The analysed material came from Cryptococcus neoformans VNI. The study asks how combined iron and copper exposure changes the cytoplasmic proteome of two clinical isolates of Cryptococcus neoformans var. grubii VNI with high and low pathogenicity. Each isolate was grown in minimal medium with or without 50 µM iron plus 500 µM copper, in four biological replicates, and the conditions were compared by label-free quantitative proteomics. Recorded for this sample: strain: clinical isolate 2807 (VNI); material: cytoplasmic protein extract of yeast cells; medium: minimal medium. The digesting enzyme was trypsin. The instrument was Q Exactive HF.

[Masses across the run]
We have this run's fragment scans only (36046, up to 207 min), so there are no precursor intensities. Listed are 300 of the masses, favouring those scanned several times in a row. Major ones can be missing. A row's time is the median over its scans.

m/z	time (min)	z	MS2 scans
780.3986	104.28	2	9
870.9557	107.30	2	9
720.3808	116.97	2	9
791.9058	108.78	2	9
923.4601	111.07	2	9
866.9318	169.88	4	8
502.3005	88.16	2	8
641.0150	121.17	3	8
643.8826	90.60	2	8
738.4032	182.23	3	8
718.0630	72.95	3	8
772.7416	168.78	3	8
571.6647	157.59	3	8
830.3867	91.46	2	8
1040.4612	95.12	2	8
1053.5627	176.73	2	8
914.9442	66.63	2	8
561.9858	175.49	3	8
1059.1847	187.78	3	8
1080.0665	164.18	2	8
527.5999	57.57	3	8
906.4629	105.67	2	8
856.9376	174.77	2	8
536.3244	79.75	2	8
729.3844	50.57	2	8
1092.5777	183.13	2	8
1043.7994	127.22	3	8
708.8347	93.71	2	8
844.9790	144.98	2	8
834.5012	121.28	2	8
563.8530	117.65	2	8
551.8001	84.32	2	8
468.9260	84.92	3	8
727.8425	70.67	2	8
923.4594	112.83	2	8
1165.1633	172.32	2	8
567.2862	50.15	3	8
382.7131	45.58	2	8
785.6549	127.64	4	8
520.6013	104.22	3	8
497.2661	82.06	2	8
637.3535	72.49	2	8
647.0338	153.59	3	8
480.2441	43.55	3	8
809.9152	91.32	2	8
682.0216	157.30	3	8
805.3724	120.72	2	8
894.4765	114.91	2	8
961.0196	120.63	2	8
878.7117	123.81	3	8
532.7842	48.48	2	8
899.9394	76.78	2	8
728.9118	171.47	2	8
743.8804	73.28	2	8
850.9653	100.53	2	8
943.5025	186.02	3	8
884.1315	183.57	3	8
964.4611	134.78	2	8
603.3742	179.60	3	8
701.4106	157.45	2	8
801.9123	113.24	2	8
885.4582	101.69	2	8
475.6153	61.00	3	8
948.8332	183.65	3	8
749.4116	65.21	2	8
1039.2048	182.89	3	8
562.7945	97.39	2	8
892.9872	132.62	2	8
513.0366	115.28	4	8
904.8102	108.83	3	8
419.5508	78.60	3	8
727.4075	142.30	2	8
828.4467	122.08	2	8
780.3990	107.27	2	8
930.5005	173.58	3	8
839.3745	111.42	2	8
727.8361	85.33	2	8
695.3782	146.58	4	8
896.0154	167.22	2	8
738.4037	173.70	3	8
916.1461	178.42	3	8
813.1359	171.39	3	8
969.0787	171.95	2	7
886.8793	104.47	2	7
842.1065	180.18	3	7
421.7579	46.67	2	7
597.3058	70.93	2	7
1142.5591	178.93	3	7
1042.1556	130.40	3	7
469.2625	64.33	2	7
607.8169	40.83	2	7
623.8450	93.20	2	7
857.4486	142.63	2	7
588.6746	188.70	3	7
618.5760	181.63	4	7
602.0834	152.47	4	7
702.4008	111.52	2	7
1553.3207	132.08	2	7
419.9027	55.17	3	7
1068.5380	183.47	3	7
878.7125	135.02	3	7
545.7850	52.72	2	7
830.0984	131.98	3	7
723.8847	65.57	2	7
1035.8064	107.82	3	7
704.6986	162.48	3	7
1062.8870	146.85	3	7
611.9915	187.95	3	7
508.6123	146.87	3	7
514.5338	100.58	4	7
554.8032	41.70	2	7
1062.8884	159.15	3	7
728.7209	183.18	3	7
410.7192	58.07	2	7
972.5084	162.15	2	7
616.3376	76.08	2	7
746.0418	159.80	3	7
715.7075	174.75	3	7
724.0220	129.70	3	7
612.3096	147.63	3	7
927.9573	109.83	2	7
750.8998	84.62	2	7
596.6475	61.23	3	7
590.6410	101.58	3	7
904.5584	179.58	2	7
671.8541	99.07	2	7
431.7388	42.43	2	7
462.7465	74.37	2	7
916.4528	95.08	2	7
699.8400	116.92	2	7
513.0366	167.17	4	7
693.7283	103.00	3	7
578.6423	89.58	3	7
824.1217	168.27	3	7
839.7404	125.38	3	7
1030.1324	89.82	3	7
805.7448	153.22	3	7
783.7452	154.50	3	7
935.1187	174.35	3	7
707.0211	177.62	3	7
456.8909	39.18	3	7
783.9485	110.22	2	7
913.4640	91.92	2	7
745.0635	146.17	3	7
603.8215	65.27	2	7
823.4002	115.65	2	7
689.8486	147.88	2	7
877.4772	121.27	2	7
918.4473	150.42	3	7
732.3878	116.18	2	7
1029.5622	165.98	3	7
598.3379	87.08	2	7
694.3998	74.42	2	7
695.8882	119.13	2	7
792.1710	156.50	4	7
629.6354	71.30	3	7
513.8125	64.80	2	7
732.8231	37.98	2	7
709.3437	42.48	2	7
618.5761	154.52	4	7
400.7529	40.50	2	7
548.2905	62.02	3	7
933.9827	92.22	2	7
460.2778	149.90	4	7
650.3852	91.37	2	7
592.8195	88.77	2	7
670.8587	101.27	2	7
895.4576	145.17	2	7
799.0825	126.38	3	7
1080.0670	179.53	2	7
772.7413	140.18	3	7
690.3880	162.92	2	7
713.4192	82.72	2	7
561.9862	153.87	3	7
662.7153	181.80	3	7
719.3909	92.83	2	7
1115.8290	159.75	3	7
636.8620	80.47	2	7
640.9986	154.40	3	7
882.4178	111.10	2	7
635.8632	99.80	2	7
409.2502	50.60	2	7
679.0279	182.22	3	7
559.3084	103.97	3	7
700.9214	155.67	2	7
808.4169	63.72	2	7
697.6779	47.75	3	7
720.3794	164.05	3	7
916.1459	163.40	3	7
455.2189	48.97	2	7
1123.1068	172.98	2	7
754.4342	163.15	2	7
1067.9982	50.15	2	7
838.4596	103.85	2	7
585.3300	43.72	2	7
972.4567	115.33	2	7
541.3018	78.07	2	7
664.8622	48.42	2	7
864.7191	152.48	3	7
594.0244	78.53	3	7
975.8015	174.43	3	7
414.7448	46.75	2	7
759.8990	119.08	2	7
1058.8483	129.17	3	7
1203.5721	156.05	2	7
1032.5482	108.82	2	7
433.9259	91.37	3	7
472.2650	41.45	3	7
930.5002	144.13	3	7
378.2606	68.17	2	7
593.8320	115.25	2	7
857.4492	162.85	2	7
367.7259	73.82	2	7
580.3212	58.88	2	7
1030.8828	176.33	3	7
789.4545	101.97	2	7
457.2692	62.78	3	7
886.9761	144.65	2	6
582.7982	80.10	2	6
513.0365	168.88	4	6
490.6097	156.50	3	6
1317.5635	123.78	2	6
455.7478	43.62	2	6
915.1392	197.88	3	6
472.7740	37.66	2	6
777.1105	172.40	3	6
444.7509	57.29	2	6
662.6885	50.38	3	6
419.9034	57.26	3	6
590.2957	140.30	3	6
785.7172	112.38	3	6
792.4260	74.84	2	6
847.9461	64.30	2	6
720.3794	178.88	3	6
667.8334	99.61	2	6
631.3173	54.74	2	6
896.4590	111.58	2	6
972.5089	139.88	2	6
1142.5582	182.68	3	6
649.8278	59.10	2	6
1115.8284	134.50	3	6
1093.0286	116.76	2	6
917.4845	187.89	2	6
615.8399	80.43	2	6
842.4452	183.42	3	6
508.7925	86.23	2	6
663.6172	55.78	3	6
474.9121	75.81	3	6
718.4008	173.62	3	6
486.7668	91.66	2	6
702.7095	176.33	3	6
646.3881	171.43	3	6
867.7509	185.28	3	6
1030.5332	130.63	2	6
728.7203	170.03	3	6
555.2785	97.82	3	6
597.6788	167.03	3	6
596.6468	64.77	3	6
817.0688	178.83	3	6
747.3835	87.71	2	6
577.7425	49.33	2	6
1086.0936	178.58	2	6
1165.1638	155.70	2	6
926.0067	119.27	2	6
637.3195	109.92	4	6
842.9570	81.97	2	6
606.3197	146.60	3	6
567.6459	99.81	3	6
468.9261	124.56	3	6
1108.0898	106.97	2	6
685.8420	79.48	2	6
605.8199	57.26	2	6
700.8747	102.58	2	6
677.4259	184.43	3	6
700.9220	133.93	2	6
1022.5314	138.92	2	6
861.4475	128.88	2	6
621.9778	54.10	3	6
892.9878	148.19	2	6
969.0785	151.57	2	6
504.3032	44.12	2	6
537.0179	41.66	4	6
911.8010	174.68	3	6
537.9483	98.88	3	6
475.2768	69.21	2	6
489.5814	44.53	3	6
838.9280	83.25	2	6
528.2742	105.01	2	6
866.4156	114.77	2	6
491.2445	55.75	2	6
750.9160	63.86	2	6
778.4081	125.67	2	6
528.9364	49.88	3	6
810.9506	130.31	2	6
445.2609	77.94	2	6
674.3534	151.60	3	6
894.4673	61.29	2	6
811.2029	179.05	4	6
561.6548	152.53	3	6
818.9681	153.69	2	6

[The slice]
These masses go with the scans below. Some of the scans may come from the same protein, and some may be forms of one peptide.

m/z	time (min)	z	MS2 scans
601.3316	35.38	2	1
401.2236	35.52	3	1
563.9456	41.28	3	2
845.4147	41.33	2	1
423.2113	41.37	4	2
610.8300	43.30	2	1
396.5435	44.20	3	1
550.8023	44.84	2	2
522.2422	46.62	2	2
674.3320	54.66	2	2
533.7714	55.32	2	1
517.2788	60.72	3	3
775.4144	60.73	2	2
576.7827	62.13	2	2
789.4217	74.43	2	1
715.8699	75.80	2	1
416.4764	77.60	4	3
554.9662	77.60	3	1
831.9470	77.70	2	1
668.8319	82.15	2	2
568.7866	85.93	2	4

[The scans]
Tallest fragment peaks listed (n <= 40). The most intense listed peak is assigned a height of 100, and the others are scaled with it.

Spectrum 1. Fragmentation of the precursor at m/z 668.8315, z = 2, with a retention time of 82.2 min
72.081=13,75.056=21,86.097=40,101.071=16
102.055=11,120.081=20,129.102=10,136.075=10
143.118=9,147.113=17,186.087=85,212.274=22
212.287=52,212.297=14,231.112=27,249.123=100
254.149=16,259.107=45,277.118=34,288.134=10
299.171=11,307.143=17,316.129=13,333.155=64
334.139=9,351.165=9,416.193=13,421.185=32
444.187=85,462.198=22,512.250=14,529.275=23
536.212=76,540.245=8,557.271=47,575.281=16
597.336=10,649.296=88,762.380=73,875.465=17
Peptide: EFGQILLDNC[Carbamidomethyl]K (prob. 99%)
Peaks accounted for:
m/z 86.097: immonium L/I
m/z 101.071: immonium Q
m/z 102.055: a1
m/z 120.081: immonium F
m/z 129.102: y1-H2O
m/z 147.113: y1
m/z 186.087: int(GQ)
m/z 249.123: a2
m/z 259.107: b2-H2O
m/z 277.118: b2
m/z 299.171: int(GQI)
m/z 307.143: y2
m/z 316.129: b3-H2O
m/z 333.155: int(FGQ)
m/z 334.139: b3
m/z 421.185: y3
m/z 444.187: b4-H2O
m/z 462.198: b4
m/z 536.212: y4
m/z 557.271: b5-H2O
m/z 575.281: b5
m/z 649.296: y5
m/z 762.380: y6
m/z 875.465: y7

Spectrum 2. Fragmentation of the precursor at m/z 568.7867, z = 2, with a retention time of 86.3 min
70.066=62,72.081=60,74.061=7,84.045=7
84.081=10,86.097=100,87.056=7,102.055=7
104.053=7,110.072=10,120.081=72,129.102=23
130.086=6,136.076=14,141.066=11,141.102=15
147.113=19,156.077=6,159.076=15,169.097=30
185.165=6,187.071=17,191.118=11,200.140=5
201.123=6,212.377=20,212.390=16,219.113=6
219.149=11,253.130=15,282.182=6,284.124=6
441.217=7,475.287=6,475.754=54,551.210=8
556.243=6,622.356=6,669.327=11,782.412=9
Peptide: ADPALLDYMK (prob. 99%)
Peaks accounted for:
m/z 70.066: immonium P
m/z 84.081: immonium K-NH3
m/z 86.097: immonium L/I
m/z 104.053: immonium M
m/z 129.102: y1-H2O
m/z 130.086: y1-NH3
m/z 136.076: immonium Y
m/z 141.102: int(PA-CO)
m/z 147.113: y1
m/z 159.076: a2
m/z 169.097: int(PA)
m/z 187.071: b2
m/z 282.182: int(PAL)
m/z 284.124: b3
m/z 441.217: y3
m/z 475.754: y8++
m/z 556.243: y4
m/z 669.327: y5
m/z 782.412: y6

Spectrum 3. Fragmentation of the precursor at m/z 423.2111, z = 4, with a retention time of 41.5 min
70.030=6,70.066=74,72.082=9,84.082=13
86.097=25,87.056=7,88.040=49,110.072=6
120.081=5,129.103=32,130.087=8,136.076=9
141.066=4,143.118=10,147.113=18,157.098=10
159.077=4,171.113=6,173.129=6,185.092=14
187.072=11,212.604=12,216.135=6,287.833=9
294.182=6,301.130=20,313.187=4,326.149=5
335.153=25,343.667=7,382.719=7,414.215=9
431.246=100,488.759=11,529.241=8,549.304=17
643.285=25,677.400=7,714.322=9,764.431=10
Peptide: YHIDNADPSKGPTFK (prob. 99%)
Peaks accounted for:
m/z 70.066: immonium P
m/z 84.082: immonium K-NH3
m/z 86.097: immonium L/I
m/z 87.056: immonium N
m/z 88.040: immonium D
m/z 110.072: immonium H
m/z 120.081: immonium F
m/z 129.103: y1-H2O
m/z 130.087: y1-NH3
m/z 136.076: immonium Y
m/z 147.113: y1
m/z 157.098: int(PS-CO)
m/z 159.077: int(AD-CO)
m/z 185.092: int(PS)
m/z 187.072: int(AD)
m/z 216.135: int(SK)
m/z 287.833: y8+++
m/z 294.182: y2
m/z 301.130: b2
m/z 313.187: int(PSK)
m/z 382.719: y7++
m/z 414.215: b3
m/z 431.246: y8++
m/z 488.759: y9++
m/z 529.241: b4
m/z 549.304: y5
m/z 643.285: b5
m/z 677.400: y6
m/z 714.322: b6
m/z 764.431: y7

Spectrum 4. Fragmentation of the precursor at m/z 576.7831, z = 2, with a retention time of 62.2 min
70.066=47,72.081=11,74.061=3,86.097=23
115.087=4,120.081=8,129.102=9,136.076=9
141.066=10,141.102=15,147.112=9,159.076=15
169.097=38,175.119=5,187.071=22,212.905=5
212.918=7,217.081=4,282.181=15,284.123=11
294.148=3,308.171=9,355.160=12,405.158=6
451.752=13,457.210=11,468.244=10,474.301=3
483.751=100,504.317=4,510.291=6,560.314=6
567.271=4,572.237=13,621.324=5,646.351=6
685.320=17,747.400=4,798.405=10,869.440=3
Against scan 2, the neutral mass is about 15.99 Da heavier. Recurring here: scan 2's b2, b3 and y1. Shifted by that mass, divided by the ion's charge: that scan's y3 to 457.210, y4 to 572.237, y5 to 685.320, y6 to 798.405, y8++ to 483.751.
Peptide: ADPALLDYM[Oxidation]K (prob. 99%)
Peaks accounted for:
m/z 70.066: immonium P
m/z 86.097: immonium L/I
m/z 129.102: y1-H2O
m/z 136.076: immonium Y
m/z 141.102: int(PA-CO)
m/z 147.112: y1
m/z 159.076: a2
m/z 169.097: int(PA)
m/z 187.071: b2
m/z 282.181: int(PAL)
m/z 284.123: b3
m/z 294.148: y2
m/z 355.160: b4
m/z 451.752: y8-CH4SO++
m/z 457.210: y3
m/z 468.244: b5
m/z 483.751: y8++
m/z 510.291: int(PALLD)
m/z 572.237: y4
m/z 621.324: y5-CH4SO
m/z 685.320: y5
m/z 798.405: y6
m/z 869.440: y7
Probable co-eluting peptide: C[Carbamidomethyl]PFTGDVSIR/2 at m/z 576.28, with y1 175.119, b3 405.158, y4 474.301, y6 646.351, y7 747.400

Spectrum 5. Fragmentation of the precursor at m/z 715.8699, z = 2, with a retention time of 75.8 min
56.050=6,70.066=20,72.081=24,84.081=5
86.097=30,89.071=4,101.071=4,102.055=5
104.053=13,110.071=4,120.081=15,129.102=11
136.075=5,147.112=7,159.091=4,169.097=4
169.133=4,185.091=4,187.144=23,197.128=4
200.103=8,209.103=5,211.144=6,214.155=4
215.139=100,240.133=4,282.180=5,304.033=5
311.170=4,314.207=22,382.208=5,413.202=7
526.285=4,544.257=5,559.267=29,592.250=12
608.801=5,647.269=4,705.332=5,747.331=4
Peptide: TLVPSEVIAEC[Carbamidomethyl]GR (prob. 90%)
Peaks accounted for:
m/z 70.066: immonium P
m/z 72.081: immonium V
m/z 86.097: immonium L/I
m/z 102.055: immonium E
m/z 185.091: int(PS)
m/z 187.144: a2
m/z 197.128: b2-H2O
m/z 215.139: b2
m/z 314.207: b3
m/z 413.202: int(VPSE)
m/z 526.285: int(PSEVI)
m/z 559.267: y10++
m/z 592.250: y5
m/z 608.801: y11++
m/z 705.332: y6

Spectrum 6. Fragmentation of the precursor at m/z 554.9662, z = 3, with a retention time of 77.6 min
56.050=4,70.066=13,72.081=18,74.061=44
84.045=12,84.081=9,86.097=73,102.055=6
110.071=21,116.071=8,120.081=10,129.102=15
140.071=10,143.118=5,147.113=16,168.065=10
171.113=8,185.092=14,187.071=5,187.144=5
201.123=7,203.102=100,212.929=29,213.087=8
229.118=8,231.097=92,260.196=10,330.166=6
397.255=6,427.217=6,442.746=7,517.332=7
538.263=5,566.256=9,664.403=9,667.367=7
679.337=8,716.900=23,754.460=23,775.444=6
Peptide: TEVEEAHLPFLHLK (prob. 90%)
Peaks accounted for:
m/z 70.066: immonium P
m/z 72.081: immonium V
m/z 74.061: y1++
m/z 84.045: immonium E-H2O
m/z 84.081: immonium K-NH3
m/z 86.097: immonium L/I
m/z 102.055: immonium E
m/z 110.071: immonium H
m/z 120.081: immonium F
m/z 129.102: y1-H2O
m/z 147.113: y1
m/z 201.123: int(EV-CO)
m/z 203.102: a2
m/z 213.087: b2-H2O
m/z 229.118: int(EV)
m/z 231.097: b2
m/z 260.196: y2
m/z 330.166: b3
m/z 397.255: y3
m/z 667.367: y11++
m/z 716.900: y12++
m/z 754.460: y6

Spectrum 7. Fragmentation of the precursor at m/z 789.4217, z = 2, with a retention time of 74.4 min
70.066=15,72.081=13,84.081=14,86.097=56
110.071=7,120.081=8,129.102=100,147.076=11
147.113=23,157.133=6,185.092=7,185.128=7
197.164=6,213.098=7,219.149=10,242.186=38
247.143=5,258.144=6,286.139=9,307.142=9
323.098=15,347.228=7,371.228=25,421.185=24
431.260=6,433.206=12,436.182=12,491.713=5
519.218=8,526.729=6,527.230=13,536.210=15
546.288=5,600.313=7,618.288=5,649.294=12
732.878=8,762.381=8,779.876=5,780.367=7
Against scan 1, this peptide measures about 241.18 Da heavier. Shared peaks include that scan's y1, y2, y3, y4, y5 and y6.
Peptide: IKEFGQILLDNC[Carbamidomethyl]K (prob. 99%)
Peaks accounted for:
m/z 84.081: immonium K-NH3
m/z 86.097: immonium L/I
m/z 120.081: immonium F
m/z 129.102: y1-H2O
m/z 147.113: y1
m/z 242.186: b2
m/z 258.144: int(KE)
m/z 307.142: y2
m/z 371.228: b3
m/z 421.185: y3
m/z 536.210: y4
m/z 649.294: y5
m/z 732.878: y12++
m/z 762.381: y6

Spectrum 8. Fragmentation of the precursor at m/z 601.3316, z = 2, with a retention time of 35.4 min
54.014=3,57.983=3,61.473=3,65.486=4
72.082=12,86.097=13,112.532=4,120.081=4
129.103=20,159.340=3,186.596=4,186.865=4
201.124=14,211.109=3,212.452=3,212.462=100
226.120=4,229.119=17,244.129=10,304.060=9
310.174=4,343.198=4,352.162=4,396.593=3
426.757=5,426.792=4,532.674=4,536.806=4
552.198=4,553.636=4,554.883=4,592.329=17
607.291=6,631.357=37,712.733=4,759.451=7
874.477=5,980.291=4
Peptide: EVVDKPPVYR (prob. 99%)
Peaks accounted for:
m/z 72.082: immonium V
m/z 201.124: a2
m/z 211.109: b2-H2O
m/z 229.119: b2
m/z 310.174: b3-H2O
m/z 343.198: int(VDK)
m/z 536.806: y9++
m/z 592.329: p-H2O++
m/z 631.357: y5
m/z 759.451: y6
m/z 874.477: y7

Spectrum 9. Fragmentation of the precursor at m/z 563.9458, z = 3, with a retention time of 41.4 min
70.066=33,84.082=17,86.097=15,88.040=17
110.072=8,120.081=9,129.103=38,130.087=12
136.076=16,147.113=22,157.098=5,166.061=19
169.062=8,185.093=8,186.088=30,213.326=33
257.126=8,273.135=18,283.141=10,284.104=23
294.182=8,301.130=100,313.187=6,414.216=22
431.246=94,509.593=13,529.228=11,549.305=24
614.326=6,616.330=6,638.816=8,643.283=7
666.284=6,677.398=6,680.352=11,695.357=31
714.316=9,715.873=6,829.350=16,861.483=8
Same neutral mass as scan 3, at another charge and at about the same time. The peaks in common include that scan's b3, b5, b6, y1, y2, y5, y6 and y8++.
Peptide: YHIDNADPSKGPTFK (prob. 99%)
Peaks accounted for:
m/z 70.066: immonium P
m/z 84.082: immonium K-NH3
m/z 86.097: immonium L/I
m/z 88.040: immonium D
m/z 110.072: immonium H
m/z 120.081: immonium F
m/z 129.103: y1-H2O
m/z 130.087: y1-NH3
m/z 136.076: immonium Y
m/z 147.113: y1
m/z 157.098: int(PS-CO)
m/z 185.093: int(PS)
m/z 186.088: int(NA)
m/z 273.135: a2
m/z 294.182: y2
m/z 301.130: b2
m/z 313.187: int(PSK)
m/z 414.216: b3
m/z 431.246: y8++
m/z 509.593: y14+++
m/z 549.305: y5
m/z 638.816: y12++
m/z 643.283: b5
m/z 677.398: y6
m/z 695.357: y13++
m/z 714.316: b6
m/z 829.350: b7
m/z 861.483: y8

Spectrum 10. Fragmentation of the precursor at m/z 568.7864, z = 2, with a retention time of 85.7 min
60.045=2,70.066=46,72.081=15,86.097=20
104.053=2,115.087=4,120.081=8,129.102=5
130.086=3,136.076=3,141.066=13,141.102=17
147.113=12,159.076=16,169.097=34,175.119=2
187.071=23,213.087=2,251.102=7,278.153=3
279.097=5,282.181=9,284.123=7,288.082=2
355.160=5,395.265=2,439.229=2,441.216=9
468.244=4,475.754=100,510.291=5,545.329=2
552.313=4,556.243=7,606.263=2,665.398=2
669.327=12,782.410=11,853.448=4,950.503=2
The same precursor as scan 2. The peaks in common include scan 2's b2, b3, y1, y3, y4, y5, y6 and y8++.
Peptide: ADPALLDYMK (prob. 99%)
Peaks accounted for:
m/z 70.066: immonium P
m/z 86.097: immonium L/I
m/z 104.053: immonium M
m/z 129.102: y1-H2O
m/z 130.086: y1-NH3
m/z 136.076: immonium Y
m/z 141.102: int(PA-CO)
m/z 147.113: y1
m/z 159.076: a2
m/z 169.097: int(PA)
m/z 187.071: b2
m/z 213.087: int(DP)
m/z 251.102: int(DY-CO)
m/z 278.153: y2
m/z 279.097: int(DY)
m/z 282.181: int(PAL)
m/z 284.123: b3
m/z 355.160: b4
m/z 395.265: int(PALL)
m/z 441.216: y3
m/z 468.244: b5
m/z 475.754: y8++
m/z 510.291: int(PALLD)
m/z 556.243: y4
m/z 669.327: y5
m/z 782.410: y6
m/z 853.448: y7
m/z 950.503: y8
Probable co-eluting peptide: EHGAPNVSTFLITYR/3 at m/z 568.96, with y1 175.119, y3 439.229, y4 552.313, b6 606.263, y5 665.398

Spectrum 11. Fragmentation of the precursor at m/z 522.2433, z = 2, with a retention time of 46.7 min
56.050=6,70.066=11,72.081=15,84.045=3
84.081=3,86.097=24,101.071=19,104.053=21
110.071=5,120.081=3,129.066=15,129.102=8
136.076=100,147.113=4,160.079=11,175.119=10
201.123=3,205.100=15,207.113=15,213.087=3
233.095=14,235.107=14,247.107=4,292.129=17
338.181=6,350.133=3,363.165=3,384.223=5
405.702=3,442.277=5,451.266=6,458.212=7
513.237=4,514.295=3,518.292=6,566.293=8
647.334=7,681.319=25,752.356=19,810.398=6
Peptide: GAYADDIYR (prob. 99%)
Peaks accounted for:
m/z 86.097: immonium L/I
m/z 101.071: a2
m/z 129.066: b2
m/z 136.076: immonium Y
m/z 175.119: y1
m/z 207.113: int(AY-CO)
m/z 235.107: int(AY)
m/z 292.129: b3
m/z 338.181: y2
m/z 350.133: int(YAD)
m/z 363.165: b4
m/z 451.266: y3
m/z 458.212: y7++
m/z 513.237: p-H2O++
m/z 566.293: y4
m/z 681.319: y5
m/z 752.356: y6

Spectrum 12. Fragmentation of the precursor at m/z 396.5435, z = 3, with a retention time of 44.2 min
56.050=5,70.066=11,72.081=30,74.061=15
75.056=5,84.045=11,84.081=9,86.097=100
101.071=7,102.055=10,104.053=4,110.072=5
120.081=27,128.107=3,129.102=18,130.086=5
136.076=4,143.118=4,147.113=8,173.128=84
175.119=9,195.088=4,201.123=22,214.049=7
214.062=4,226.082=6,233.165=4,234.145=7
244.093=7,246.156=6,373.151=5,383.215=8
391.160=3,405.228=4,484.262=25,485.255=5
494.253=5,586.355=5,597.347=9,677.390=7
Peptide: TVENFITHAR (prob. 99%)
Peaks accounted for:
m/z 72.081: immonium V
m/z 74.061: a1
m/z 84.045: immonium E-H2O
m/z 86.097: immonium L/I
m/z 102.055: immonium E
m/z 110.072: immonium H
m/z 120.081: immonium F
m/z 173.128: a2
m/z 175.119: y1
m/z 201.123: b2
m/z 226.082: int(EN-H2O)
m/z 244.093: int(EN)
m/z 246.156: y2
m/z 373.151: int(ENF-H2O)
m/z 383.215: y3
m/z 391.160: int(ENF)
m/z 484.262: y4
m/z 494.253: y8++
m/z 597.347: y5

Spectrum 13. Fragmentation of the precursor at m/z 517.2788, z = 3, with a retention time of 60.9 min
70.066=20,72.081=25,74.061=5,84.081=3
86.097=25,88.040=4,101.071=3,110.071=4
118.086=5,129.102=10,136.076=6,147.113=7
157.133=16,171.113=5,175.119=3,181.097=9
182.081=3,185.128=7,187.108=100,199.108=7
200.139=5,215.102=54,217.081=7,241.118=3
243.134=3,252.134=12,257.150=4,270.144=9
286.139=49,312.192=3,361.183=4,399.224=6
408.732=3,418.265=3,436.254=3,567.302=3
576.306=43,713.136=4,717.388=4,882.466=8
Peptide: DVALPTAPHTEISAK (prob. 90%)
Peaks accounted for:
m/z 70.066: immonium P
m/z 72.081: immonium V
m/z 74.061: y1++
m/z 84.081: immonium K-NH3
m/z 86.097: immonium L/I
m/z 88.040: a1
m/z 110.071: immonium H
m/z 129.102: y1-H2O
m/z 147.113: y1
m/z 157.133: int(AL-CO)
m/z 171.113: int(VA)
m/z 181.097: int(PT-H2O)
m/z 185.128: int(AL)
m/z 187.108: a2
m/z 199.108: int(PT)
m/z 200.139: y2-H2O
m/z 215.102: b2
m/z 243.134: int(EI)
m/z 252.134: int(PTA-H2O)
m/z 270.144: int(PTA)
m/z 286.139: b3
m/z 312.192: int(LPT)
m/z 399.224: b4
m/z 418.265: y4
m/z 567.302: y11-H2O++
m/z 576.306: y11++
m/z 882.466: y8

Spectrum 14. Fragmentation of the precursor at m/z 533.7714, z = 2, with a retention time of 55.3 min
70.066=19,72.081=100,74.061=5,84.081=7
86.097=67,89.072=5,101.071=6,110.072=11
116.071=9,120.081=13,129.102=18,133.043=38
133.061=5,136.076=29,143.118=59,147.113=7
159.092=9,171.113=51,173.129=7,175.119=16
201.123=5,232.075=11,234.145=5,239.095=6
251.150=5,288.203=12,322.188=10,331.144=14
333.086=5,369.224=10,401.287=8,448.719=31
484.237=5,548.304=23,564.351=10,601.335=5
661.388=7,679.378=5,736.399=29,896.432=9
Peptide: VAC[Carbamidomethyl]GDYILR (prob. 99%)
Peaks accounted for:
m/z 72.081: immonium V
m/z 86.097: immonium L/I
m/z 133.043: immonium C(cam)
m/z 136.076: immonium Y
m/z 143.118: a2
m/z 171.113: b2
m/z 175.119: y1
m/z 232.075: int(AC[Carbamidomethyl])
m/z 288.203: y2
m/z 331.144: b3
m/z 333.086: int(C[Carbamidomethyl]GD)
m/z 401.287: y3
m/z 448.719: y7++
m/z 484.237: y8++
m/z 564.351: y4
m/z 679.378: y5
m/z 736.399: y6
m/z 896.432: y7

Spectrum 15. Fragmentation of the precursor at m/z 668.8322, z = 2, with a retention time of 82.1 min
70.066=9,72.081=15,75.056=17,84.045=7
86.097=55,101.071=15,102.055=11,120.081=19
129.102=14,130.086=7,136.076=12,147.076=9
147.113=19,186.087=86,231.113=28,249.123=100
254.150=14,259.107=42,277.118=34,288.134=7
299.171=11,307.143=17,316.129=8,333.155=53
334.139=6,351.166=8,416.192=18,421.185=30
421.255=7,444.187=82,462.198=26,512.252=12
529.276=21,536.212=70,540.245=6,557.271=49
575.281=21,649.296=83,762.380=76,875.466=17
The same precursor as scan 1 and at about the same time. The peaks in common include that scan's b5, y1, y2, y3, y4, y5, y6 and y7.
Peptide: EFGQILLDNC[Carbamidomethyl]K (prob. 99%)
Peaks accounted for:
m/z 84.045: immonium E-H2O
m/z 86.097: immonium L/I
m/z 101.071: immonium Q
m/z 102.055: a1
m/z 120.081: immonium F
m/z 129.102: y1-H2O
m/z 130.086: y1-NH3
m/z 147.113: y1
m/z 186.087: int(GQ)
m/z 249.123: a2
m/z 259.107: b2-H2O
m/z 277.118: b2
m/z 299.171: int(GQI)
m/z 307.143: y2
m/z 316.129: b3-H2O
m/z 333.155: int(FGQ)
m/z 334.139: b3
m/z 421.185: y3
m/z 444.187: b4-H2O
m/z 462.198: b4
m/z 536.212: y4
m/z 557.271: b5-H2O
m/z 575.281: b5
m/z 649.296: y5
m/z 762.380: y6
m/z 875.466: y7

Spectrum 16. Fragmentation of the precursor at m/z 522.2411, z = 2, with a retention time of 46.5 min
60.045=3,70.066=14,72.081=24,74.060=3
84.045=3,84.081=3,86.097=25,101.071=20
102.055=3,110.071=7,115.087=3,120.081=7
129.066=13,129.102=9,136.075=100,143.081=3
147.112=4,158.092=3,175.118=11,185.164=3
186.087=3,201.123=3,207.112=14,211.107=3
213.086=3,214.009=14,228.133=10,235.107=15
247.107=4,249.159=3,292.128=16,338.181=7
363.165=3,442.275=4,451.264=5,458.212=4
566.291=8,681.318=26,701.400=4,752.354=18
Same precursor as scan 11 and at about the same time. Shared peaks include that scan's b4, y1, y2, y3, y4, y5, y6 and y7++.
Peptide: GAYADDIYR (prob. 99%)
Peaks accounted for:
m/z 86.097: immonium L/I
m/z 101.071: a2
m/z 129.066: b2
m/z 136.075: immonium Y
m/z 158.092: y1-NH3
m/z 175.118: y1
m/z 207.112: int(AY-CO)
m/z 235.107: int(AY)
m/z 292.128: b3
m/z 338.181: y2
m/z 363.165: b4
m/z 451.264: y3
m/z 458.212: y7++
m/z 566.291: y4
m/z 681.318: y5
m/z 752.354: y6

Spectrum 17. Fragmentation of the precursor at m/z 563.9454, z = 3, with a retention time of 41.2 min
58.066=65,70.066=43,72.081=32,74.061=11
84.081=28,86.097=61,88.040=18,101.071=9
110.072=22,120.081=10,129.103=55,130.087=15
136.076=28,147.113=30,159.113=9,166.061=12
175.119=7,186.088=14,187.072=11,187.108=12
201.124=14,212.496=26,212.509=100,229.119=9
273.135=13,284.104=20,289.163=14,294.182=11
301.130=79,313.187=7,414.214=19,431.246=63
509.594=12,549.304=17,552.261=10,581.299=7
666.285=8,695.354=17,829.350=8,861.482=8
Same neutral mass as scan 3, in a different charge state and at about the same time. Shared peaks include scan 3's b2, b3, y1, y2, y5 and y8++.
Peptide: YHIDNADPSKGPTFK (prob. 99%)
Peaks accounted for:
m/z 70.066: immonium P
m/z 74.061: y1++
m/z 84.081: immonium K-NH3
m/z 86.097: immonium L/I
m/z 88.040: immonium D
m/z 110.072: immonium H
m/z 120.081: immonium F
m/z 129.103: y1-H2O
m/z 130.087: y1-NH3
m/z 136.076: immonium Y
m/z 147.113: y1
m/z 186.088: int(NA)
m/z 187.072: int(AD)
m/z 201.124: int(ID-CO)
m/z 229.119: int(ID)
m/z 273.135: a2
m/z 294.182: y2
m/z 301.130: b2
m/z 313.187: int(PSK)
m/z 414.214: b3
m/z 431.246: y8++
m/z 509.594: y14+++
m/z 549.304: y5
m/z 581.299: y11++
m/z 695.354: y13++
m/z 829.350: b7
m/z 861.482: y8

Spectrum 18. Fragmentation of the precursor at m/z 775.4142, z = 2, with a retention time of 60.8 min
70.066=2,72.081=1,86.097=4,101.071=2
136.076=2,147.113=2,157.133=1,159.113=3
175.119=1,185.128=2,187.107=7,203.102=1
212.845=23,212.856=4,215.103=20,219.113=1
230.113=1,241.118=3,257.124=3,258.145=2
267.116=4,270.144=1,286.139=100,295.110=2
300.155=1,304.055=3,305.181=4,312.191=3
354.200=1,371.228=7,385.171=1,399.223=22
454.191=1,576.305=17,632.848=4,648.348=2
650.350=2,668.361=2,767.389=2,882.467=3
Same neutral mass as scan 13, at another charge and at about the same time. Shared peaks include scan 13's b2, b3, b4, y1, y8 and y11++.
Peptide: DVALPTAPHTEISAK (prob. 99%)
Peaks accounted for:
m/z 70.066: immonium P
m/z 72.081: immonium V
m/z 86.097: immonium L/I
m/z 147.113: y1
m/z 157.133: int(AL-CO)
m/z 185.128: int(AL)
m/z 187.107: a2
m/z 215.103: b2
m/z 258.145: a3
m/z 270.144: int(PTA)
m/z 286.139: b3
m/z 305.181: y3
m/z 312.191: int(LPT)
m/z 371.228: a4
m/z 399.223: b4
m/z 576.305: y11++
m/z 632.848: y12++
m/z 650.350: b7-H2O
m/z 668.361: b7
m/z 882.467: y8

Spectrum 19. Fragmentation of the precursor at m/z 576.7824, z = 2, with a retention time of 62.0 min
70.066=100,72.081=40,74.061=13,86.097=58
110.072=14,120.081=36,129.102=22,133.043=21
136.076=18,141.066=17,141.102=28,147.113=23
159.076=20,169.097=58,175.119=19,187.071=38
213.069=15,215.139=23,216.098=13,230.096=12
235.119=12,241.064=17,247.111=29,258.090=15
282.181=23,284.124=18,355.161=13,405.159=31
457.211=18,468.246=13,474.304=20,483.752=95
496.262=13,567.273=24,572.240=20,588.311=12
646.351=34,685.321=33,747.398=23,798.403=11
Same precursor as scan 4 and at about the same time. Recurring here: that scan's b4, b5, y1, y3, y4, y5, y6 and y8++.
Peptide: ADPALLDYM[Oxidation]K (prob. 99%)
Peaks accounted for:
m/z 70.066: immonium P
m/z 86.097: immonium L/I
m/z 129.102: y1-H2O
m/z 136.076: immonium Y
m/z 141.102: int(PA-CO)
m/z 147.113: y1
m/z 159.076: a2
m/z 169.097: int(PA)
m/z 187.071: b2
m/z 282.181: int(PAL)
m/z 284.124: b3
m/z 355.161: b4
m/z 457.211: y3
m/z 468.246: b5
m/z 483.752: y8++
m/z 572.240: y4
m/z 685.321: y5
m/z 798.403: y6
Probable co-eluting peptide: C[Carbamidomethyl]PFTGDVSIR/2 at m/z 576.28, with y1 175.119, b2 258.090, b3 405.159, y4 474.304, y6 646.351, y7 747.398

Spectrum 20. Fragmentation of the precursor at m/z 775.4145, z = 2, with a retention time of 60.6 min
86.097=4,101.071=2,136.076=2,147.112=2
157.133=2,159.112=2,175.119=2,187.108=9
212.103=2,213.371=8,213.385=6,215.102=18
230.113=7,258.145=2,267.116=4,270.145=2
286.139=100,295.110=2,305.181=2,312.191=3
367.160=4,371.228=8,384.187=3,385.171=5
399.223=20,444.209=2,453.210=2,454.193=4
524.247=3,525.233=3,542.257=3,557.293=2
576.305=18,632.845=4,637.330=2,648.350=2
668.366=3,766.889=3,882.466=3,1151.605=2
Same neutral mass as scan 13, in a different charge state and at about the same time. Recurring here: that scan's b2, b3, b4, y1, y8 and y11++.
Peptide: DVALPTAPHTEISAK (prob. 99%)
Peaks accounted for:
m/z 86.097: immonium L/I
m/z 147.112: y1
m/z 187.108: a2
m/z 215.102: b2
m/z 258.145: a3
m/z 270.145: int(PTA)
m/z 286.139: b3
m/z 305.181: y3
m/z 312.191: int(LPT)
m/z 371.228: a4
m/z 399.223: b4
m/z 576.305: y11++
m/z 632.845: y12++
m/z 648.350: y6
m/z 668.366: b7
m/z 882.466: y8
m/z 1151.605: y11

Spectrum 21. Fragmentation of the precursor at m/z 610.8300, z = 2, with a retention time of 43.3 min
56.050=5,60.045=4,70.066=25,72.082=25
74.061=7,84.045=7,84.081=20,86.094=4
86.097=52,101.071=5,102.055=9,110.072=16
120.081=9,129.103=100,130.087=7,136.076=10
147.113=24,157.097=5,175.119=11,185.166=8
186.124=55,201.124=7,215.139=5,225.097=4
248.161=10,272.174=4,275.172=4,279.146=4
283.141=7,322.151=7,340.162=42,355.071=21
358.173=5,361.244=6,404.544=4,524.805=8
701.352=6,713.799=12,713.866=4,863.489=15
Peptide: GDGKPLYELTK (prob. 90%)
Peaks accounted for:
m/z 70.066: immonium P
m/z 74.061: immonium T
m/z 84.045: immonium E-H2O
m/z 84.081: immonium K-NH3
m/z 86.097: immonium L/I
m/z 102.055: immonium E
m/z 129.103: y1-H2O
m/z 130.087: y1-NH3
m/z 136.076: immonium Y
m/z 147.113: y1
m/z 248.161: y2
m/z 340.162: b4-H2O
m/z 358.173: b4
m/z 361.244: y3
m/z 524.805: y9++
m/z 863.489: y7

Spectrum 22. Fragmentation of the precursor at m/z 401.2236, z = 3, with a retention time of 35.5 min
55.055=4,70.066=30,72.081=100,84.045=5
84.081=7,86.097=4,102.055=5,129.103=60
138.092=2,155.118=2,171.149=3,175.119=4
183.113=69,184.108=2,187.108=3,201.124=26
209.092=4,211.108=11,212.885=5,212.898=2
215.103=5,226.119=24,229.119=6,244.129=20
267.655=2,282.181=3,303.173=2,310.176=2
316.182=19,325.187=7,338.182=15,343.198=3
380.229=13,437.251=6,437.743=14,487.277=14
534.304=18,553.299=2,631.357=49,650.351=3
Peptide: EVVDKPPVYR (prob. 99%)
Peaks accounted for:
m/z 70.066: immonium P
m/z 72.081: immonium V
m/z 84.045: immonium E-H2O
m/z 84.081: immonium K-NH3
m/z 102.055: a1
m/z 175.119: y1
m/z 187.108: int(VD-CO)
m/z 201.124: a2
m/z 211.108: b2-H2O
m/z 215.103: int(VD)
m/z 229.119: b2
m/z 244.129: int(DK)
m/z 267.655: y4++
m/z 310.176: b3-H2O
m/z 316.182: y5++
m/z 325.187: y8+++
m/z 338.182: y2
m/z 343.198: int(VDK)
m/z 380.229: y6++
m/z 437.251: y3
m/z 437.743: y7++
m/z 487.277: y8++
m/z 534.304: y4
m/z 553.299: b5-H2O
m/z 631.357: y5
m/z 650.351: b6-H2O

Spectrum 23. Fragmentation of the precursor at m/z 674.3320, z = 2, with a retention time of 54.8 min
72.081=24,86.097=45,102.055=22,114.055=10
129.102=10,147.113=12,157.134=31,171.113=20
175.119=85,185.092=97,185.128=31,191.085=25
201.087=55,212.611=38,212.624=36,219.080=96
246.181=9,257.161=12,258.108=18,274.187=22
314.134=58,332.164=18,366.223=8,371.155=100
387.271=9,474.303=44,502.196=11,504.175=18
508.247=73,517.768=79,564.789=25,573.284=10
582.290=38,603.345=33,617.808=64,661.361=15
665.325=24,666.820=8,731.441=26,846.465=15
Peptide: [Acetyl]-AAEGMDKESIVR (prob. 99%)
Peaks accounted for:
m/z 72.081: immonium V
m/z 86.097: immonium L/I
m/z 102.055: immonium E
m/z 114.055: b1
m/z 175.119: y1
m/z 185.092: b2
m/z 201.087: int(AE)
m/z 257.161: y2-NH3
m/z 258.108: int(AEG)
m/z 274.187: y2
m/z 314.134: b3
m/z 366.223: y6++
m/z 371.155: b4
m/z 387.271: y3
m/z 474.303: y4
m/z 502.196: b5
m/z 517.768: y9++
m/z 573.284: y10-H2O++
m/z 582.290: y10++
m/z 603.345: y5
m/z 617.808: y11++
m/z 665.325: p-H2O++
m/z 731.441: y6
m/z 846.465: y7

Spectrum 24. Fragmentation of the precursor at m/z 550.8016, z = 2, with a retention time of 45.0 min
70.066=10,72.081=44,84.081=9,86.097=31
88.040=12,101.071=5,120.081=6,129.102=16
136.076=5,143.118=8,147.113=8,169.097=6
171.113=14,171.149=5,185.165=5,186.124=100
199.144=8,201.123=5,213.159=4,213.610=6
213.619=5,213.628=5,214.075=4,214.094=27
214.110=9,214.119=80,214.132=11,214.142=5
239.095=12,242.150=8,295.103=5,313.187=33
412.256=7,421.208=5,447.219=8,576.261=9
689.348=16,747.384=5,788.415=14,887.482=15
Peptide: NVVVLEANDK (prob. 99%)
Peaks accounted for:
m/z 72.081: immonium V
m/z 84.081: immonium K-NH3
m/z 86.097: immonium L/I
m/z 88.040: immonium D
m/z 129.102: y1-H2O
m/z 147.113: y1
m/z 171.149: int(VV-CO)
m/z 185.165: int(VL-CO)
m/z 186.124: a2
m/z 199.144: int(VV)
m/z 213.159: int(VL)
m/z 214.119: b2
m/z 313.187: b3
m/z 412.256: b4
m/z 447.219: y4
m/z 576.261: y5
m/z 689.348: y6
m/z 788.415: y7
m/z 887.482: y8

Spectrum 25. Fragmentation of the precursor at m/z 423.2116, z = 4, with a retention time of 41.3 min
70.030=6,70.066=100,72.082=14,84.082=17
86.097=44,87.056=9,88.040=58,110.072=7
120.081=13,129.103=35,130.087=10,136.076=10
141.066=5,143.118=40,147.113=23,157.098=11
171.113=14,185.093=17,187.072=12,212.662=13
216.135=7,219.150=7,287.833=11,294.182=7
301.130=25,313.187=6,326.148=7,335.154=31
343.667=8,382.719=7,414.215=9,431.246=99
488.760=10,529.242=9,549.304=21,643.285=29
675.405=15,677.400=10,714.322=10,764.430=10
The same neutral mass as scan 9, at another charge and at about the same time. Recurring here: scan 9's b3, b5, b6, y1, y2, y5, y6 and y8++.
Peptide: YHIDNADPSKGPTFK (prob. 99%)
Peaks accounted for:
m/z 70.066: immonium P
m/z 84.082: immonium K-NH3
m/z 86.097: immonium L/I
m/z 87.056: immonium N
m/z 88.040: immonium D
m/z 110.072: immonium H
m/z 120.081: immonium F
m/z 129.103: y1-H2O
m/z 130.087: y1-NH3
m/z 136.076: immonium Y
m/z 147.113: y1
m/z 157.098: int(PS-CO)
m/z 185.093: int(PS)
m/z 187.072: int(AD)
m/z 216.135: int(SK)
m/z 287.833: y8+++
m/z 294.182: y2
m/z 301.130: b2
m/z 313.187: int(PSK)
m/z 382.719: y7++
m/z 414.215: b3
m/z 431.246: y8++
m/z 488.760: y9++
m/z 529.242: b4
m/z 549.304: y5
m/z 643.285: b5
m/z 677.400: y6
m/z 714.322: b6
m/z 764.430: y7

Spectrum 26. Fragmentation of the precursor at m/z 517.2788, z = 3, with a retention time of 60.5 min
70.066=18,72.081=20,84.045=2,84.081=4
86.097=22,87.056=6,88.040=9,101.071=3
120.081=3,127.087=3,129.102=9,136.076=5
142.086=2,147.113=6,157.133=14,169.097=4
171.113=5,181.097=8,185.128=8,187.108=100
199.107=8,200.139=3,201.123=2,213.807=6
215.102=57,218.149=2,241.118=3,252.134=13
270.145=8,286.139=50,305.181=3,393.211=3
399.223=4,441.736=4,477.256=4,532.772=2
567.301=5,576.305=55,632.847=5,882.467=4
Same precursor as scan 13 and at about the same time. Shared peaks include that scan's b2, b3, b4, y1, y8 and y11++.
Peptide: DVALPTAPHTEISAK (prob. 99%)
Peaks accounted for:
m/z 70.066: immonium P
m/z 72.081: immonium V
m/z 84.045: immonium E-H2O
m/z 84.081: immonium K-NH3
m/z 86.097: immonium L/I
m/z 88.040: a1
m/z 129.102: y1-H2O
m/z 147.113: y1
m/z 157.133: int(AL-CO)
m/z 169.097: int(AP)
m/z 171.113: int(VA)
m/z 181.097: int(PT-H2O)
m/z 185.128: int(AL)
m/z 187.108: a2
m/z 199.107: int(PT)
m/z 200.139: y2-H2O
m/z 201.123: y2-NH3
m/z 215.102: b2
m/z 218.149: y2
m/z 252.134: int(PTA-H2O)
m/z 270.145: int(PTA)
m/z 286.139: b3
m/z 305.181: y3
m/z 393.211: y7++
m/z 399.223: b4
m/z 441.736: y8++
m/z 477.256: y9++
m/z 567.301: y11-H2O++
m/z 576.305: y11++
m/z 632.847: y12++
m/z 882.467: y8

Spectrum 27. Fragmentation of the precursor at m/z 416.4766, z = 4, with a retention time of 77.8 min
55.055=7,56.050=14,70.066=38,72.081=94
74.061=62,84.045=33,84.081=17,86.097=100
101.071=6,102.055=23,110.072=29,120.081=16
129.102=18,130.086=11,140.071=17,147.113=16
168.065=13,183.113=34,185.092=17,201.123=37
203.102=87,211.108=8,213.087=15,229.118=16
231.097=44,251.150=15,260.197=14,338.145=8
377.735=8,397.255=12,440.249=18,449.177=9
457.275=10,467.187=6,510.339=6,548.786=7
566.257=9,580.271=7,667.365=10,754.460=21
The same neutral mass as scan 6, at another charge and at about the same time. The peaks in common include scan 6's b2, y1, y1++, y2, y3, y6 and y11++.
Peptide: TEVEEAHLPFLHLK (prob. 99%)
Peaks accounted for:
m/z 70.066: immonium P
m/z 72.081: immonium V
m/z 74.061: y1++
m/z 84.045: immonium E-H2O
m/z 84.081: immonium K-NH3
m/z 86.097: immonium L/I
m/z 102.055: immonium E
m/z 110.072: immonium H
m/z 120.081: immonium F
m/z 129.102: y1-H2O
m/z 130.086: y1-NH3
m/z 147.113: y1
m/z 201.123: int(EV-CO)
m/z 203.102: a2
m/z 211.108: int(EV-H2O)
m/z 213.087: b2-H2O
m/z 229.118: int(EV)
m/z 231.097: b2
m/z 251.150: int(HL)
m/z 260.197: y2
m/z 338.145: int(EAH)
m/z 377.735: y6++
m/z 397.255: y3
m/z 467.187: int(EEAH)
m/z 510.339: y4
m/z 667.365: y11++
m/z 754.460: y6

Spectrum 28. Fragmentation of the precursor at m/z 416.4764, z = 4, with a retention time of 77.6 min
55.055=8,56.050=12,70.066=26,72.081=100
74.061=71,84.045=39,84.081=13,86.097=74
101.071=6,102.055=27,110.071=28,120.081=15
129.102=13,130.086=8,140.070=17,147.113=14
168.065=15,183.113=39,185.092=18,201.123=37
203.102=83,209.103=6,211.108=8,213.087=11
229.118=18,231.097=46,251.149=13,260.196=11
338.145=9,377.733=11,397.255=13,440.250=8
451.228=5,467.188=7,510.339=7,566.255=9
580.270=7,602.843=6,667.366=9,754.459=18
Same neutral mass as scan 6, at another charge and at about the same time. Shared peaks include that scan's b2, y1, y1++, y2, y3, y6 and y11++.
Peptide: TEVEEAHLPFLHLK (prob. 99%)
Peaks accounted for:
m/z 70.066: immonium P
m/z 72.081: immonium V
m/z 74.061: y1++
m/z 84.045: immonium E-H2O
m/z 84.081: immonium K-NH3
m/z 86.097: immonium L/I
m/z 102.055: immonium E
m/z 110.071: immonium H
m/z 120.081: immonium F
m/z 129.102: y1-H2O
m/z 130.086: y1-NH3
m/z 147.113: y1
m/z 201.123: int(EV-CO)
m/z 203.102: a2
m/z 209.103: int(AH)
m/z 211.108: int(EV-H2O)
m/z 213.087: b2-H2O
m/z 229.118: int(EV)
m/z 231.097: b2
m/z 251.149: int(HL)
m/z 260.196: y2
m/z 338.145: int(EAH)
m/z 377.733: y6++
m/z 397.255: y3
m/z 451.228: int(EAHL)
m/z 467.188: int(EEAH)
m/z 510.339: y4
m/z 602.843: y10++
m/z 667.366: y11++
m/z 754.459: y6

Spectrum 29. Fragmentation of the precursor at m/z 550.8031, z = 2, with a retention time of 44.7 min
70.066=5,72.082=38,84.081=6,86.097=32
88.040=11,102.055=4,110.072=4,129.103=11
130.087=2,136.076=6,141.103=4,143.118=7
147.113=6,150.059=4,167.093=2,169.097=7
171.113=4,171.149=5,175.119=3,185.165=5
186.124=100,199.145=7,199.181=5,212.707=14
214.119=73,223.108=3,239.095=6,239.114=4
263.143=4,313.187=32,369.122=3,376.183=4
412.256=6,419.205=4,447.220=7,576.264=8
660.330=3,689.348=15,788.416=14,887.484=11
Same precursor as scan 24 and at about the same time. Shared peaks include that scan's b3, b4, y1, y4, y5, y6, y7 and y8.
Peptide: NVVVLEANDK (prob. 99%)
Peaks accounted for:
m/z 72.082: immonium V
m/z 84.081: immonium K-NH3
m/z 86.097: immonium L/I
m/z 88.040: immonium D
m/z 102.055: immonium E
m/z 129.103: y1-H2O
m/z 130.087: y1-NH3
m/z 147.113: y1
m/z 171.149: int(VV-CO)
m/z 186.124: a2
m/z 199.145: int(VV)
m/z 214.119: b2
m/z 313.187: b3
m/z 376.183: y3
m/z 412.256: b4
m/z 447.220: y4
m/z 576.264: y5
m/z 689.348: y6
m/z 788.416: y7
m/z 887.484: y8

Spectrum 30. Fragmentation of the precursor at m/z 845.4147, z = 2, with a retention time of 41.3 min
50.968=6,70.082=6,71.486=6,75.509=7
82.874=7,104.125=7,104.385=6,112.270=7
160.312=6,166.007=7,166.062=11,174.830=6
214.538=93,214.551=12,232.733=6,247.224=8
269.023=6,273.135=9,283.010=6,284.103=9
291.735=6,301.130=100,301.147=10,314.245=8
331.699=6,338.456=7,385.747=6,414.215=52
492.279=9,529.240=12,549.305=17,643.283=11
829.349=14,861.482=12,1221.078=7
Same neutral mass as scan 3, at another charge and at about the same time. The peaks in common include that scan's b2, b3, b4, b5 and y5.
Peptide: YHIDNADPSKGPTFK (prob. 99%)
Peaks accounted for:
m/z 273.135: a2
m/z 301.130: b2
m/z 414.215: b3
m/z 492.279: y4
m/z 529.240: b4
m/z 549.305: y5
m/z 643.283: b5
m/z 829.349: b7
m/z 861.482: y8

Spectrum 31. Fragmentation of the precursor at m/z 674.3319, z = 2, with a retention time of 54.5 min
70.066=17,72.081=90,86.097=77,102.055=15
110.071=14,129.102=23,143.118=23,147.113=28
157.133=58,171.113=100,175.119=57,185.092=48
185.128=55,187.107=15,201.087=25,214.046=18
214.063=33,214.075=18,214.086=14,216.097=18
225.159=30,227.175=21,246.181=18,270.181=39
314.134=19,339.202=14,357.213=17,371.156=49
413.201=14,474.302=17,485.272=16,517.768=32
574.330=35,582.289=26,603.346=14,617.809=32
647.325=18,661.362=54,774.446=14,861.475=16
Same precursor as scan 23 and at about the same time. Recurring here: scan 23's b3, b4, y1, y4, y5, y9++, y10++ and y11++.
Peptide: [Acetyl]-AAEGMDKESIVR (prob. 99%)
Peaks accounted for:
m/z 72.081: immonium V
m/z 86.097: immonium L/I
m/z 102.055: immonium E
m/z 175.119: y1
m/z 185.092: b2
m/z 314.134: b3
m/z 371.156: b4
m/z 474.302: y4
m/z 517.768: y9++
m/z 582.289: y10++
m/z 603.346: y5
m/z 617.809: y11++
Probable co-eluting peptide: VAVSQSISGTGALR/2 at m/z 673.38, with b2 171.113, b3 270.181, b4 357.213, b5 485.272, y6 574.330, y7 661.362, y8 774.446, y9 861.475

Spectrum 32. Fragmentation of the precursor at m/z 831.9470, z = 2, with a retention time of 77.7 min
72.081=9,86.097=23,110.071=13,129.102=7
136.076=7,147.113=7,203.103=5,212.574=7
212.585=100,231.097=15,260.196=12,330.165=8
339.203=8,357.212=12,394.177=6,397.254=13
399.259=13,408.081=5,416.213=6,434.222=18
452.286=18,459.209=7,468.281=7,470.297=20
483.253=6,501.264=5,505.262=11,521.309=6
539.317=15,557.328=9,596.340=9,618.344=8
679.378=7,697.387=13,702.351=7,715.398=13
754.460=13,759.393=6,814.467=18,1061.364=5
Same neutral mass as scan 27, in a different charge state and at about the same time. The peaks in common include that scan's b2, y1, y2, y3 and y6.
Peptide: TEVEEAHLPFLHLK (prob. 99%)
Peaks accounted for:
m/z 72.081: immonium V
m/z 86.097: immonium L/I
m/z 110.071: immonium H
m/z 129.102: y1-H2O
m/z 147.113: y1
m/z 203.103: a2
m/z 231.097: b2
m/z 260.196: y2
m/z 330.165: b3
m/z 397.254: y3
m/z 459.209: b4
m/z 702.351: b12++
m/z 754.460: y6

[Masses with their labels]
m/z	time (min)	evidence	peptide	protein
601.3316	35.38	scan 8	EVVDKPPVYR	Fatty acid synthase subunit alpha, fungi type (J9VSX5)
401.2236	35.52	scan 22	EVVDKPPVYR	Fatty acid synthase subunit alpha, fungi type (J9VSX5)
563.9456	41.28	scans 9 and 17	YHIDNADPSKGPTFK	Fatty acid synthase subunit alpha, fungi type (J9VSX5)
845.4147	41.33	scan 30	YHIDNADPSKGPTFK	Fatty acid synthase subunit alpha, fungi type (J9VSX5)
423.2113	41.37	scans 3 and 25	YHIDNADPSKGPTFK	Fatty acid synthase subunit alpha, fungi type (J9VSX5)
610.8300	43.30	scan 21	GDGKPLYELTK	peptidylprolyl isomerase (J9VIE9)
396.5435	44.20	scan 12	TVENFITHAR	peptidylprolyl isomerase (J9VIE9)
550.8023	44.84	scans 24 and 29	NVVVLEANDK	Uncharacterized protein (J9VIC1)
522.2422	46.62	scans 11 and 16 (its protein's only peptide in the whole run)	GAYADDIYR	Serine-threonine protein phosphatase (J9W1W6) (rests on one peptide)
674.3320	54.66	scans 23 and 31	[Acetyl]-AAEGMDKESIVR	Fatty acid synthase subunit alpha, fungi type (J9VSX5)
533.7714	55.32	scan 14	VAC[Carbamidomethyl]GDYILR	Uncharacterized protein (J9VIC1)
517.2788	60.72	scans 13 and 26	DVALPTAPHTEISAK	Fatty acid synthase subunit alpha, fungi type (J9VSX5)
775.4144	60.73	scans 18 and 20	DVALPTAPHTEISAK	Fatty acid synthase subunit alpha, fungi type (J9VSX5)
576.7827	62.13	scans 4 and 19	ADPALLDYM[Oxidation]K	Fatty acid synthase subunit alpha, fungi type (J9VSX5)
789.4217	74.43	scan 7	IKEFGQILLDNC[Carbamidomethyl]K	Fatty acid synthase subunit alpha, fungi type (J9VSX5)
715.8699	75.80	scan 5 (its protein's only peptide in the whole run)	TLVPSEVIAEC[Carbamidomethyl]GR	NOP7 (rests on one peptide)
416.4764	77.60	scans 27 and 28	TEVEEAHLPFLHLK	Fatty acid synthase subunit alpha, fungi type (J9VSX5)
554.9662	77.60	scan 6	TEVEEAHLPFLHLK	Fatty acid synthase subunit alpha, fungi type (J9VSX5)
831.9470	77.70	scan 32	TEVEEAHLPFLHLK	Fatty acid synthase subunit alpha, fungi type (J9VSX5)
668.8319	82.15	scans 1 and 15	EFGQILLDNC[Carbamidomethyl]K	Fatty acid synthase subunit alpha, fungi type (J9VSX5)
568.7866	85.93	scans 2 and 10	ADPALLDYMK	Fatty acid synthase subunit alpha, fungi type (J9VSX5)

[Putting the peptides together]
- Scans 1, 2, 3, 4, 6, 7, 8, 9, 10, 13, 15, 17, 18, 19, 20, 22, 23, 25, 26, 27, 28, 30, 31 and 32: 8 peptides of Fatty acid synthase subunit alpha, fungi type (CNAG_02100, J9VSX5). These scans cover residues 2-13, 27-51, 53-90 and 204-217 of its 1438 residues.
- Scans 12 and 21: 2 peptides of peptidylprolyl isomerase (CNAG_03681, J9VIE9). These scans cover residues 215-225 and 527-536 of its 657 residues.
- Scans 14, 24 and 29: 2 peptides of Uncharacterized protein (CNAG_07793, J9VIC1). These scans cover residues 239-248 and 651-659 of its 661 residues.